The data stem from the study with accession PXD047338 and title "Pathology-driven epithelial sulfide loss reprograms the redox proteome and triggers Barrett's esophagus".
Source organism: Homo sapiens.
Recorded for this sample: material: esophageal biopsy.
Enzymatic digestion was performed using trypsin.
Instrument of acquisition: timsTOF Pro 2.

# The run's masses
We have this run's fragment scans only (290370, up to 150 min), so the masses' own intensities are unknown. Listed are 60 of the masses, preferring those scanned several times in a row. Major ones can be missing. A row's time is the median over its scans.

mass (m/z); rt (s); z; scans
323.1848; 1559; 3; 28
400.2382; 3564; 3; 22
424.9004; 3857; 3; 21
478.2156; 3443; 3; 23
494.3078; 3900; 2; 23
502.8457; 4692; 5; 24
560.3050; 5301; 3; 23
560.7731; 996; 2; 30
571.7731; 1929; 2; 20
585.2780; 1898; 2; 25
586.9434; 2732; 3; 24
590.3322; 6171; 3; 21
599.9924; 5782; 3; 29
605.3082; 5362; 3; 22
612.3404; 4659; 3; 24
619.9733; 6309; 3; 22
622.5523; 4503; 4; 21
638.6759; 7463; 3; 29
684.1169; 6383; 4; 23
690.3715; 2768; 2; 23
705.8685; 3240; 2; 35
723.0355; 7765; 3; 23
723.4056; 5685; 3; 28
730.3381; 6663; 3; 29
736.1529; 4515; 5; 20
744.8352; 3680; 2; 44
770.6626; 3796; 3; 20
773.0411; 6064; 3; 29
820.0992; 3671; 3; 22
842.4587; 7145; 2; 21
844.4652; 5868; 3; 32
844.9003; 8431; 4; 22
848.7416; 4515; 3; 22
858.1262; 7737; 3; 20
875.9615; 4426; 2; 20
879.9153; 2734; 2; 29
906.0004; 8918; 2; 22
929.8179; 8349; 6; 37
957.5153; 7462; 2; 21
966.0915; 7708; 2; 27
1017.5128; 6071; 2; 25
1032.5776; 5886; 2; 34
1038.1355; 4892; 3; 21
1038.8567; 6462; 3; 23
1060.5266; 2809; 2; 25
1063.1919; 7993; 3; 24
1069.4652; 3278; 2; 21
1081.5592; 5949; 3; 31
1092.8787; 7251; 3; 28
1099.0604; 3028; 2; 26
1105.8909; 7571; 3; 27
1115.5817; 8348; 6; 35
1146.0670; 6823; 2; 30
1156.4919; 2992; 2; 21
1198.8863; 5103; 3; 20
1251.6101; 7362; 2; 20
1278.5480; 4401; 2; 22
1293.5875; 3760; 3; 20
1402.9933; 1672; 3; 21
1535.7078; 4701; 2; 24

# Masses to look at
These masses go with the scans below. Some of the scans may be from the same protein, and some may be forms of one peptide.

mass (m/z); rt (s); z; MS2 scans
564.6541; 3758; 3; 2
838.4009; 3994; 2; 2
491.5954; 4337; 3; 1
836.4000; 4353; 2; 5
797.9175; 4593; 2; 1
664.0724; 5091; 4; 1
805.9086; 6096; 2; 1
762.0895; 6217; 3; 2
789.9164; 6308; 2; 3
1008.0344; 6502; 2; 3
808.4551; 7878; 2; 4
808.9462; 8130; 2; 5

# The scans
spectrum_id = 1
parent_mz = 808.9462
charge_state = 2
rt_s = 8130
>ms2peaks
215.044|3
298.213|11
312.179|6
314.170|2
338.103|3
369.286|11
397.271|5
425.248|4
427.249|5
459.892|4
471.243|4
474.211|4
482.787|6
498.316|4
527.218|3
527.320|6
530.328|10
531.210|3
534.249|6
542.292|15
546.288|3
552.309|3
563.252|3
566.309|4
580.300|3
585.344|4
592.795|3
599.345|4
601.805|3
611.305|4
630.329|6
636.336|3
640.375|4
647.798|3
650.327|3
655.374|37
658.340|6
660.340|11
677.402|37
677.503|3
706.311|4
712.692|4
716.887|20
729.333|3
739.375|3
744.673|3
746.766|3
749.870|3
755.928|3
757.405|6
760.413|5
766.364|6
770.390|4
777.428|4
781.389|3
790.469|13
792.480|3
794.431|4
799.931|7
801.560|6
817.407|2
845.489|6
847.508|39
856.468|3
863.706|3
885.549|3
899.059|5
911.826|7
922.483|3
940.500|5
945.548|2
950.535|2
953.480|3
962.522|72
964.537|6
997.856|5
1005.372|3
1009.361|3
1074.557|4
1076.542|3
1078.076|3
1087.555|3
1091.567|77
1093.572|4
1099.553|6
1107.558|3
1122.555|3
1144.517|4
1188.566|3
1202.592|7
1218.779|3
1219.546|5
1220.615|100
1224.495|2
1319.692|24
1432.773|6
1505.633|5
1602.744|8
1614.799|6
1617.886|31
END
Peaks accounted for: 530.328 y(4)+; 677.402 y(5)+; 790.469 y(6)+; 847.508 y(7)+; 962.522 y(8)+; 1091.567 y(9)+; 546.288 y(9)++; 1220.615 y(10)+; 1319.692 y(11)+; 660.340 y(11)++; 1432.773 y(12)+; 716.887 y(12)++; 298.213 b(3)+; 655.374 b(6)+; 770.390 b(7)+; 940.500 b(9)+; 1087.555 b(10)+; 1074.557 y(9)-NH3+; 1202.592 y(10)-H2O+; 601.805 y(10)-H2O++; 922.483 b(9)-H2O+; 799.931 precursor-H2O++; 471.243 int LVEE
Rank 1: LALVEEN(deam)GIFELLR
Reliability: almost certain
Competing matches: none found
From: Plakophilin-3 (PKP3, Q9Y446)

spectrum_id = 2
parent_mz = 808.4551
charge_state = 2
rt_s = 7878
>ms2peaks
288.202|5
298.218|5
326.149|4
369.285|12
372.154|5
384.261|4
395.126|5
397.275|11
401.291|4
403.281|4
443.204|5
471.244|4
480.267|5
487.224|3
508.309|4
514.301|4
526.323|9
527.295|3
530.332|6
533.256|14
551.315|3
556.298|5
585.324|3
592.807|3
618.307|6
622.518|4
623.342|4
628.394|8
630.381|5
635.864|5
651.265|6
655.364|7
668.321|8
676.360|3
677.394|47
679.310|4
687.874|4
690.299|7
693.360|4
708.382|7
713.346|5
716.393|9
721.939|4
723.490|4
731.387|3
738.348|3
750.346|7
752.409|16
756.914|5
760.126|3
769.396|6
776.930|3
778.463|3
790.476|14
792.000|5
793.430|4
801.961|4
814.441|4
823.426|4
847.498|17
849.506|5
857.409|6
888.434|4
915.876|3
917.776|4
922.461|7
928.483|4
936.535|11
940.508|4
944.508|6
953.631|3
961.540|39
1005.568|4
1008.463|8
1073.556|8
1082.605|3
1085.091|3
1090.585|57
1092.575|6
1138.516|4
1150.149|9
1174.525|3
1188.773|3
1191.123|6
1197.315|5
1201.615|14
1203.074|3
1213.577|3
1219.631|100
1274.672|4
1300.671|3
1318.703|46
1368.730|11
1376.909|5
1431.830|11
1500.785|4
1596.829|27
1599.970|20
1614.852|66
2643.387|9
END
Against scan 1, this peptide measures about 0.98 Da lighter. The peaks in common include that scan's b(3)+, b(6)+, y(4)+, y(5)+, y(6)+ and y(7)+. Moved by the same mass: that scan's b(7)+ to 769.396, y(8)+ to 961.540, y(9)+ to 1090.585, y(10)+ to 1219.631, y(11)+ to 1318.703.
Peaks accounted for: 288.202 y(2)+; 401.291 y(3)+; 530.332 y(4)+; 677.394 y(5)+; 790.476 y(6)+; 847.498 y(7)+; 961.540 y(8)+; 1090.585 y(9)+; 1219.631 y(10)+; 1318.703 y(11)+; 716.393 y(12)++; 298.218 b(3)+; 397.275 b(4)+; 526.323 b(5)+; 655.364 b(6)+; 769.396 b(7)+; 384.261 y(3)-NH3+; 944.508 y(8)-NH3+; 1073.556 y(9)-NH3+; 1201.615 y(10)-H2O+; 1300.671 y(11)-H2O+; 508.309 b(5)-H2O+; 369.285 a(4)+; 471.244 int LVEE
Rank 1: LALVEENGIFELLR
Reliability: almost certain
Competing matches: none found
From: Plakophilin-3 (PKP3, Q9Y446)

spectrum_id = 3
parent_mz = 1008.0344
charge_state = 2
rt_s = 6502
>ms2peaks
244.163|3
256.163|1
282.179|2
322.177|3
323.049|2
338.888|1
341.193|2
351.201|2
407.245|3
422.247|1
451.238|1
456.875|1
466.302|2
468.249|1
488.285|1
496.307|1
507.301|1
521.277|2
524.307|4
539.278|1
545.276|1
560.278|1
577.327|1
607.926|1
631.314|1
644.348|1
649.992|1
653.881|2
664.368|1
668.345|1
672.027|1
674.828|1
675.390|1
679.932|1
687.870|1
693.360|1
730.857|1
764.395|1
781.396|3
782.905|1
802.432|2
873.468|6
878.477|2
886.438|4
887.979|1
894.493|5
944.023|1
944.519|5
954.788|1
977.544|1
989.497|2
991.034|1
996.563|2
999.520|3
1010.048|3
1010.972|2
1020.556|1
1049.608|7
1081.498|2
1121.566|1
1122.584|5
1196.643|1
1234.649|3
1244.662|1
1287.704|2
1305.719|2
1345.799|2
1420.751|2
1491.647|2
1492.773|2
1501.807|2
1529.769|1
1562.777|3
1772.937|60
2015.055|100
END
Peaks accounted for: 244.163 y(2)+; 802.432 y(7)+; 873.468 y(8)+; 1020.556 y(9)+; 1121.566 y(10)+; 1234.649 y(11)+; 1305.719 y(12)+; 1420.751 y(13)+; 1562.777 y(15)+; 1772.937 y(17)+; 524.307 b(5)+; 781.396 b(8)+; 894.493 b(9)+; 1287.704 y(12)-H2O+; 644.348 y(12)-H2O++; 878.477 y(17)-NH3++; 322.177 b(3)-H2O+; 577.327 b(6)-H2O+; 977.544 b(10)-H2O+; 999.520 precursor-NH3++; 2015.055 precursor+; 256.163 int LAA; 282.179 int PLA; 539.278 int PLAADA
Rank 1: ELPLAADALTFAEVSKDPK
Reliability: almost certain
Competing matches: none found
From: Plakophilin-3 (PKP3, Q9Y446)

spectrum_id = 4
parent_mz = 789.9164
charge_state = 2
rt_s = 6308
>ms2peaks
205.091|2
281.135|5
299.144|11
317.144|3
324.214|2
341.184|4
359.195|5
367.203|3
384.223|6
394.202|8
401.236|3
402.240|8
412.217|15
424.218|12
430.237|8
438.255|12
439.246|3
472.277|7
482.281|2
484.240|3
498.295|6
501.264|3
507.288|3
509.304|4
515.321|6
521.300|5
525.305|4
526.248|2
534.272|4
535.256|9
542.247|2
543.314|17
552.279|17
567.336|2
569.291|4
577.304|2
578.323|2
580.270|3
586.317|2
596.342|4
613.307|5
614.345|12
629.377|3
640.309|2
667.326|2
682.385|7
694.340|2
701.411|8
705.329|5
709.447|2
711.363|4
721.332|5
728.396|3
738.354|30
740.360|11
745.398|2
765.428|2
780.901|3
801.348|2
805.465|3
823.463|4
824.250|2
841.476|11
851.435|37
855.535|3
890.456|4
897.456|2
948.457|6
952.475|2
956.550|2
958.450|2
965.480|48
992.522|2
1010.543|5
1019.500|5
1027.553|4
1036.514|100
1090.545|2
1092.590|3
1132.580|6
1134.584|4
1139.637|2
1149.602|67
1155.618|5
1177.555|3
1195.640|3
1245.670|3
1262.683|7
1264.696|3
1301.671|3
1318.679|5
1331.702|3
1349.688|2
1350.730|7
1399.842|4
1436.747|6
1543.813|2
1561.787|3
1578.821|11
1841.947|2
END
Peaks accounted for: 424.218 y(3)+; 552.279 y(4)+; 738.354 y(5)+; 851.435 y(6)+; 965.480 y(7)+; 1036.514 y(8)+; 1149.602 y(9)+; 1262.683 y(10)+; 1436.747 y(12)+; 317.144 b(4)+; 543.314 b(6)+; 614.345 b(7)+; 728.396 b(8)+; 841.476 b(9)+; 1027.553 b(10)+; 1155.618 b(11)+; 1318.679 b(12)+; 535.256 y(4)-NH3+; 721.332 y(5)-NH3+; 948.457 y(7)-NH3+; 1019.500 y(8)-NH3+; 1132.580 y(9)-NH3+; 1245.670 y(10)-NH3+; 1331.702 y(11)-H2O+; 745.398 y(13)-H2O++; 412.217 b(5)-H2O+; 525.305 b(6)-H2O+; 596.342 b(7)-H2O+; 711.363 b(8)-NH3+; 823.463 b(9)-H2O+; 1010.543 b(10)-NH3+; 515.321 a(6)+; 780.901 precursor-H2O++; 1578.821 precursor+; 401.236 int SSLL
Rank 1: AASSLLANLWQYNK
Reliability: almost certain
Competing matches: none found
From: Plakophilin-3 (PKP3, Q9Y446)

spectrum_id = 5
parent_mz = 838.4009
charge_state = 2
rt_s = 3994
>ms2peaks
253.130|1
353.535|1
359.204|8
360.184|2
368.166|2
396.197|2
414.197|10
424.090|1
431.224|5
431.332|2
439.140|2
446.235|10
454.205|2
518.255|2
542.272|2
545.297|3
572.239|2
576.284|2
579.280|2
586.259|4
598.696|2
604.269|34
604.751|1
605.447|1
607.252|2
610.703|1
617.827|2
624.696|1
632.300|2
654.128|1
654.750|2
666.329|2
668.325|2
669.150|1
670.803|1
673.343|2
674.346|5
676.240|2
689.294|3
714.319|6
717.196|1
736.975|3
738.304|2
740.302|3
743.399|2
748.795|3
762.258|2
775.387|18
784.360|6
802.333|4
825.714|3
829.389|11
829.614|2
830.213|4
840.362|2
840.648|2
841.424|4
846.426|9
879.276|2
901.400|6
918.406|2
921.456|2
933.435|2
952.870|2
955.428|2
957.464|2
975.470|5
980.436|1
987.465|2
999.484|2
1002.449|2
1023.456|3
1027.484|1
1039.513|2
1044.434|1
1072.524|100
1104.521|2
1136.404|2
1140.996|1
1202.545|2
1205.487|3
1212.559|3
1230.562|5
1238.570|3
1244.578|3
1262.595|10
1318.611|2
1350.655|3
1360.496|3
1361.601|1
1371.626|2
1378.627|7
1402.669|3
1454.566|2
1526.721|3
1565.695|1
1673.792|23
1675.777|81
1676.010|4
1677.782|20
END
Peaks accounted for: 359.204 y(3)+; 446.235 y(4)+; 545.297 y(5)+; 674.346 y(6)+; 775.387 y(7)+; 846.426 y(8)+; 975.470 y(9)+; 1072.524 y(10)+; 1262.595 y(11)+; 414.197 b(5)+; 604.269 b(6)+; 901.400 b(9)+; 1002.449 b(10)+; 1230.562 b(12)+; 957.464 y(9)-H2O+; 1244.578 y(11)-H2O+; 586.259 b(6)-H2O+; 1212.559 b(12)-H2O+; 829.389 precursor-H2O++; 1675.777 precursor+
Rank 1: AGGLDW(kyn)PEATEVSPSR
Reliability: highly likely
Competing matches: none found
From: Plakophilin-3 (PKP3, Q9Y446)

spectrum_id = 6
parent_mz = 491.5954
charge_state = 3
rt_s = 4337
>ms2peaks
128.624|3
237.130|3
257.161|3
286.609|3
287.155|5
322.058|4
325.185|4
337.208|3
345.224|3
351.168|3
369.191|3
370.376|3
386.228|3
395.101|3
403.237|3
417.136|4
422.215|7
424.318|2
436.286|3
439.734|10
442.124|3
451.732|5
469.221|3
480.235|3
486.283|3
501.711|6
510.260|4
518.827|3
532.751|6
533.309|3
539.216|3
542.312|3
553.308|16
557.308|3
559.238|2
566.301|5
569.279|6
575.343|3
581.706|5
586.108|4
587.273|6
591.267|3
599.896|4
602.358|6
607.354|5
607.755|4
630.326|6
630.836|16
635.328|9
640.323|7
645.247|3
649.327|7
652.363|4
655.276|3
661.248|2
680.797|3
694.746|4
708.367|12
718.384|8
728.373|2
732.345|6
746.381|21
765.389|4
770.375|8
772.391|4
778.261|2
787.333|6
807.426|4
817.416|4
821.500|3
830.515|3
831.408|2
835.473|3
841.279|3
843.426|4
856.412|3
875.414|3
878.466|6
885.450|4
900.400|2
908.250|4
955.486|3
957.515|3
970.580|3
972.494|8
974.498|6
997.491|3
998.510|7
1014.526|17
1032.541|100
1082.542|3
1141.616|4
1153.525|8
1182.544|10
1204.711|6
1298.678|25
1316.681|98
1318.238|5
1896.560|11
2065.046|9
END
Peaks accounted for: 345.224 y(3)+; 708.367 y(6)+; 807.426 y(7)+; 878.466 y(8)+; 439.734 y(8)++; 1032.541 y(10)+; 566.301 y(11)++; 630.326 y(13)++; 1316.681 y(14)+; 1298.678 b(15)+; 1014.526 y(10)-H2O+; 557.308 y(11)-H2O++; 325.185 int GAVP; 591.267 int PGAVLE(al)
Rank 1: GVGGAVPGAVLEPVAR with an aluminium ion in place of three protons (+23.958 Da) (unlocalised)
Reliability: highly likely
Competing matches: none found
From: Plakophilin-3 (PKP3, Q9Y446)

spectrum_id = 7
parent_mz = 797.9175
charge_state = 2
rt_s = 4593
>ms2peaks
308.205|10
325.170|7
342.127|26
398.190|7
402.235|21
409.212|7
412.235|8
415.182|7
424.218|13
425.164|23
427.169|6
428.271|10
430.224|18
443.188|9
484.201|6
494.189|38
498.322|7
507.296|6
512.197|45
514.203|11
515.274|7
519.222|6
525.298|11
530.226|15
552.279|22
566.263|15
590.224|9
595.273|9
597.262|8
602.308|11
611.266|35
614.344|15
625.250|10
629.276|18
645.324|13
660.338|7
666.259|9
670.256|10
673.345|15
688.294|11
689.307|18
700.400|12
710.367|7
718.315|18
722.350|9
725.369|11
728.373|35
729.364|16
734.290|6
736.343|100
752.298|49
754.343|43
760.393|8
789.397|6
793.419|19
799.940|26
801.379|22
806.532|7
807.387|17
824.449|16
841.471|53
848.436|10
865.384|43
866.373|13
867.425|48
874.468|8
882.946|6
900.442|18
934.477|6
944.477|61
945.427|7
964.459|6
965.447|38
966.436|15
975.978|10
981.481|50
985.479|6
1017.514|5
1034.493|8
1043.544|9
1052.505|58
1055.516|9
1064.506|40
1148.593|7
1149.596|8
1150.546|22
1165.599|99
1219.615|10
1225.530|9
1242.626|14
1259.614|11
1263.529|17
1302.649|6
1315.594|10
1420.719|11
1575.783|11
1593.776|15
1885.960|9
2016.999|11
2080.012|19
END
Relative to scan 4, the neutral mass is about 16.00 Da heavier. Shared peaks include that scan's b(7)+, b(9)+, y(3)+ and y(4)+. Shifted by that mass: scan 4's b(10)+ to 1043.544, y(5)+ to 754.343, y(6)+ to 867.425, y(7)+ to 981.481, y(8)+ to 1052.505.
Peaks accounted for: 424.218 y(3)+; 552.279 y(4)+; 754.343 y(5)+; 867.425 y(6)+; 981.481 y(7)+; 1052.505 y(8)+; 1165.599 y(9)+; 430.224 b(5)+; 614.344 b(7)+; 841.471 b(9)+; 1043.544 b(10)+; 964.459 y(7)-NH3+; 1148.593 y(9)-NH3+; 525.298 b(6)-H2O+; 710.367 b(8)-H2O+; 824.449 b(9)-NH3+; 789.397 precursor-NH3++; 1149.596 y(9)-NH3+ isotope
Rank 1: AASSLLANLW(ox)QYNK
Reliability: highly likely
Competing matches: none found
From: Plakophilin-3 (PKP3, Q9Y446)

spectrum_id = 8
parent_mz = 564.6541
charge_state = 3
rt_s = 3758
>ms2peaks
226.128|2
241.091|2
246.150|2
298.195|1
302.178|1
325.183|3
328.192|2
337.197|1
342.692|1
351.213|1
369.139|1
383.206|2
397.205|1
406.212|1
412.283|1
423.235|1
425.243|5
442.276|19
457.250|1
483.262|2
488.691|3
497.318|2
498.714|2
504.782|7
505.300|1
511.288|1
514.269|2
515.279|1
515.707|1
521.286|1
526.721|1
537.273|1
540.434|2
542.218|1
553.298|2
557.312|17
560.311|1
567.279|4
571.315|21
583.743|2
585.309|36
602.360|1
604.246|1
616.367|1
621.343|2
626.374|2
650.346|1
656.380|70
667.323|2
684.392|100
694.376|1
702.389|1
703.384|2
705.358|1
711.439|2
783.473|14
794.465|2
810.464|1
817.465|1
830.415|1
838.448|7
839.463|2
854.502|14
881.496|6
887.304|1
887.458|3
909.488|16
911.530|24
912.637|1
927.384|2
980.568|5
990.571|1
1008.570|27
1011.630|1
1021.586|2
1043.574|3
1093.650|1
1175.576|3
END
Peaks accounted for: 442.276 y(4)+; 571.315 y(5)+; 783.473 y(7)+; 854.502 y(8)+; 911.530 y(9)+; 457.250 b(5)+; 514.269 b(6)+; 585.309 b(7)+; 342.692 b(8)++; 838.448 b(10)+; 909.488 b(11)+; 1008.570 b(12)+; 504.782 b(12)++; 328.192 y(3)-NH3+; 425.243 y(4)-NH3+; 990.571 y(10)-H2O+; 226.128 b(2)-H2O+; 383.206 b(4)-NH3+; 557.312 a(7)+; 881.496 a(11)+; 397.205 int EPVA
Rank 1: SRGVGGAVPGAVLEPVAR
Reliability: almost certain
Competing matches: none found
From: Plakophilin-3 (PKP3, Q9Y446)

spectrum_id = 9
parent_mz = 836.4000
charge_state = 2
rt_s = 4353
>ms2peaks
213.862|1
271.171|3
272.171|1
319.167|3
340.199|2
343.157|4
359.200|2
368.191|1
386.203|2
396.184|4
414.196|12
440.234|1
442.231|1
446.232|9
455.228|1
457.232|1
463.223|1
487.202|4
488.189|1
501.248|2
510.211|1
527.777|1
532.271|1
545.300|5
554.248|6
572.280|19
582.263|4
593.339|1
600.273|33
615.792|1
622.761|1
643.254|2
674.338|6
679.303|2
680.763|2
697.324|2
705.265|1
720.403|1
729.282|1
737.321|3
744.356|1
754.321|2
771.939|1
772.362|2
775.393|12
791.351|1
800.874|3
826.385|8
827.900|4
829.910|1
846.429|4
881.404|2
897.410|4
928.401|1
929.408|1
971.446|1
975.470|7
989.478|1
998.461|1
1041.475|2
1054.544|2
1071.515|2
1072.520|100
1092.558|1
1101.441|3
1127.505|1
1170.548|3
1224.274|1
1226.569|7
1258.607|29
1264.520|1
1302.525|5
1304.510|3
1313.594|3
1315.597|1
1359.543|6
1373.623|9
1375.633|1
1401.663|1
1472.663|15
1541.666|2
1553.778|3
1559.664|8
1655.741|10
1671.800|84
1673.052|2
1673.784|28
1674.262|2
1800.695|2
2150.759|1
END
Compared with scan 5, the neutral mass is about 4.00 Da lighter. Shared peaks include that scan's y(3)+, y(4)+, y(5)+, y(6)+, y(7)+, y(8)+, y(9)+ and y(10)+. Shifted by that mass: scan 5's b(6)+ to 600.273, b(9)+ to 897.410, b(10)+ to 998.461, b(12)+ to 1226.569, y(11)+ to 1258.607.
Peaks accounted for: 359.200 y(3)+; 446.232 y(4)+; 545.300 y(5)+; 674.338 y(6)+; 775.393 y(7)+; 846.429 y(8)+; 975.470 y(9)+; 1072.520 y(10)+; 1258.607 y(11)+; 1373.623 y(12)+; 772.362 y(14)++; 800.874 y(15)++; 414.196 b(5)+; 600.273 b(6)+; 697.324 b(7)+; 826.385 b(8)+; 897.410 b(9)+; 998.461 b(10)+; 1127.505 b(11)+; 1226.569 b(12)+; 1313.594 b(13)+; 396.184 b(5)-H2O+; 582.263 b(6)-H2O+; 679.303 b(7)-H2O+; 386.203 a(5)+; 572.280 a(6)+; 827.900 precursor-NH3++; 343.157 int GGLD
Rank 1: AGGLDWPEATEVSPSR
Reliability: almost certain
Competing matches: none found
From: Plakophilin-3 (PKP3, Q9Y446)

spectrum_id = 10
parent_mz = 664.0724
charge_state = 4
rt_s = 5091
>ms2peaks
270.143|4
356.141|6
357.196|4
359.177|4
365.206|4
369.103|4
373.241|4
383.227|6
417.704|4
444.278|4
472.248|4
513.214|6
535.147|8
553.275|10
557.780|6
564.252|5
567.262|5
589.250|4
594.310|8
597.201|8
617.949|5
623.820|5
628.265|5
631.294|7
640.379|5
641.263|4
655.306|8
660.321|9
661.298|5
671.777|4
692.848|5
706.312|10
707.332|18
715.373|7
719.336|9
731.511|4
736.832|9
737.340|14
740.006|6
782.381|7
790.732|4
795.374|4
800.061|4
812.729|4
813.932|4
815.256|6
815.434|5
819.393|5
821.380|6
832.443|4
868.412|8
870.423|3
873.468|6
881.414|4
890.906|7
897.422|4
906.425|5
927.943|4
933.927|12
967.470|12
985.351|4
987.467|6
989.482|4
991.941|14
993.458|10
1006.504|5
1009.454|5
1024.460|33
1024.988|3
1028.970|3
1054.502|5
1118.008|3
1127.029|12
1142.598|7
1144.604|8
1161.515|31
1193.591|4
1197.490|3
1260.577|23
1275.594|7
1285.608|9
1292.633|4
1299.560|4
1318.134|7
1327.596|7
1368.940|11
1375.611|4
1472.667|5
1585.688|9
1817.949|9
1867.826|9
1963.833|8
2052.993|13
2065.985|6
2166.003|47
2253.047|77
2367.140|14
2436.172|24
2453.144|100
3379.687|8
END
Peaks accounted for: 1024.460 y(9)+; 1161.515 y(10)+; 1260.577 y(11)+; 1375.611 y(12)+; 1472.667 y(13)+; 736.832 y(13)++; 933.927 y(17)++; 661.298 y(18)+++; 2166.003 y(20)+; 2253.047 y(21)+; 1127.029 y(21)++; 2453.144 y(23)+; 881.414 y(16)-H2O++; 1118.008 y(21)-H2O++; 2436.172 y(23)-NH3+; 270.143 b(3)-H2O+; 383.227 b(4)-H2O+; 737.340 y(13)++ isotope
Rank 1: SLSLSLADSGHLPDVHGFNSYGSHR
Reliability: highly likely
Competing matches: none found
From: Plakophilin-3 (PKP3, Q9Y446)

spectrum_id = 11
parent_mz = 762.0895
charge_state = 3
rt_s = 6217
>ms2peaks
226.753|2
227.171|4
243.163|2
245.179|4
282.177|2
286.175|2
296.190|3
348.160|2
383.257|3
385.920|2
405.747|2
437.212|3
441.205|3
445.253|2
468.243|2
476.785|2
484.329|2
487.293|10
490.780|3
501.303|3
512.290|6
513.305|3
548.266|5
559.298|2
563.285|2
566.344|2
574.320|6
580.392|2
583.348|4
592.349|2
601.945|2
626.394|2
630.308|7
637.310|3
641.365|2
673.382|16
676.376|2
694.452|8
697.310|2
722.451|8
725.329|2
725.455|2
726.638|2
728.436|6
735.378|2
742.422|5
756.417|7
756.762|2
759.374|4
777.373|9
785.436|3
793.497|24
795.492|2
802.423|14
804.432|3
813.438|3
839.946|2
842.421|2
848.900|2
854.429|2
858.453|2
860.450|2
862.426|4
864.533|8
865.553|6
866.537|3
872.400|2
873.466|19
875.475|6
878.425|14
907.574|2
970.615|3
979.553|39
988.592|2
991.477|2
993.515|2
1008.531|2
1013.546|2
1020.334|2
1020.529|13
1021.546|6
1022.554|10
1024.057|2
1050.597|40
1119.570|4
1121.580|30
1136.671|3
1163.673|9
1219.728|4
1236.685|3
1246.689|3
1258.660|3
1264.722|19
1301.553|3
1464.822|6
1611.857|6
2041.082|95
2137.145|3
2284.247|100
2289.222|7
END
Relative to scan 3, this peptide measures about 269.19 Da heavier. The peaks in common include that scan's y(7)+, y(8)+ and y(10)+. Moved by the same mass: that scan's b(5)+ to 793.497 (b(7)+ here), b(8)+ to 1050.597 (b(10)+ here), b(9)+ to 1163.673 (b(11)+ here).
Peaks accounted for: 487.293 y(4)+; 574.320 y(5)+; 673.382 y(6)+; 802.423 y(7)+; 873.466 y(8)+; 1020.529 y(9)+; 1121.580 y(10)+; 722.451 b(6)+; 793.497 b(7)+; 864.533 b(8)+; 979.553 b(9)+; 1050.597 b(10)+; 1163.673 b(11)+; 1264.722 b(12)+; 1611.857 b(15)+; 2041.082 b(19)+; 592.349 b(5)-NH3+; 296.190 b(5)-H2O++; 1464.822 b(14)-H2O+; 756.417 precursor-NH3+++; 2284.247 precursor+; 286.175 int ALT; 468.243 int PLAAD
Rank 1: LRELPLAADALTFAEVSKDPK
Reliability: almost certain
Competing matches: none found
From: Plakophilin-3 (PKP3, Q9Y446)

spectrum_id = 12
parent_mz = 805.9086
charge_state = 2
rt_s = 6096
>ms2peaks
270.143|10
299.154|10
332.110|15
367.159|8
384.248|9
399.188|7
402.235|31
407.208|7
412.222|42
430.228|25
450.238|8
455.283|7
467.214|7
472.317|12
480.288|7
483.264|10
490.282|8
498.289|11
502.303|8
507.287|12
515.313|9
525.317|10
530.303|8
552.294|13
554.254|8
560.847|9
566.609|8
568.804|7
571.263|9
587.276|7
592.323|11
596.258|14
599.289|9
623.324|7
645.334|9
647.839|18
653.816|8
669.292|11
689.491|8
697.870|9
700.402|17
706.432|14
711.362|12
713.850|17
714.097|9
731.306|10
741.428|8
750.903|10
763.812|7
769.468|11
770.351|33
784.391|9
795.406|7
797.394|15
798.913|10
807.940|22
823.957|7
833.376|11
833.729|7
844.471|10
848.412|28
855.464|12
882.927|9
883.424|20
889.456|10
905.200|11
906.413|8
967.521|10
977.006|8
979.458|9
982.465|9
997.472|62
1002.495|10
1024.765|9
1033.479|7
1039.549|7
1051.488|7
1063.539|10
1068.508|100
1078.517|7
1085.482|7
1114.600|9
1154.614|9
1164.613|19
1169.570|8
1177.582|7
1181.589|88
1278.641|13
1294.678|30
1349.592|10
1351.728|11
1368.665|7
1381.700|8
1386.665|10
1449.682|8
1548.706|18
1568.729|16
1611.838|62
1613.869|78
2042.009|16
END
Relative to scan 4, the neutral mass is about 31.98 Da heavier. Moved by the same mass: scan 4's y(5)+ to 770.351, y(6)+ to 883.424, y(7)+ to 997.472, y(8)+ to 1068.508, y(9)+ to 1181.589.
Peaks accounted for: 770.351 y(5)+; 883.424 y(6)+; 997.472 y(7)+; 1068.508 y(8)+; 1181.589 y(9)+; 1294.678 y(10)+; 647.839 y(10)++; 1381.700 y(11)+; 430.228 b(5)+; 1051.488 y(8)-NH3+; 412.222 b(5)-H2O+; 711.362 b(8)-NH3+; 402.235 a(5)+; 797.394 precursor-NH3++
Rank 1: AASSLLANLW(diox)QYNK
Reliability: highly likely
Competing matches: none found
From: Plakophilin-3 (PKP3, Q9Y446)

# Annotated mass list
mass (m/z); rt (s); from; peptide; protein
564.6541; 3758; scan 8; SRGVGGAVPGAVLEPVAR; PKP3
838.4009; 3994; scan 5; AGGLDW(kyn)PEATEVSPSR; PKP3
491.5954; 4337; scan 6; GVGGAVPGAVLEPVAR with an aluminium ion in place of three protons (+23.958 Da) (unlocalised); PKP3
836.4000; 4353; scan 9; AGGLDWPEATEVSPSR; PKP3
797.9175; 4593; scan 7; AASSLLANLW(ox)QYNK; PKP3
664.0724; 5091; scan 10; SLSLSLADSGHLPDVHGFNSYGSHR; PKP3
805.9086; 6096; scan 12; AASSLLANLW(diox)QYNK; PKP3
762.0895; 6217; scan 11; LRELPLAADALTFAEVSKDPK; PKP3
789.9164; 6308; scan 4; AASSLLANLWQYNK; PKP3
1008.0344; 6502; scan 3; ELPLAADALTFAEVSKDPK; PKP3
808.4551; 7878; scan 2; LALVEENGIFELLR; PKP3
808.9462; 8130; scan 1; LALVEEN(deam)GIFELLR; PKP3

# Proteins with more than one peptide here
- Scans 1, 2, 3, 4, 5, 6, 7, 8, 9, 10, 11 and 12: 8 peptides of Plakophilin-3 (PKP3, Q9Y446). These scans cover residues 226-241, 260-277, 283-307, 397-410, 577-597 and 766-779 of its 797 residues.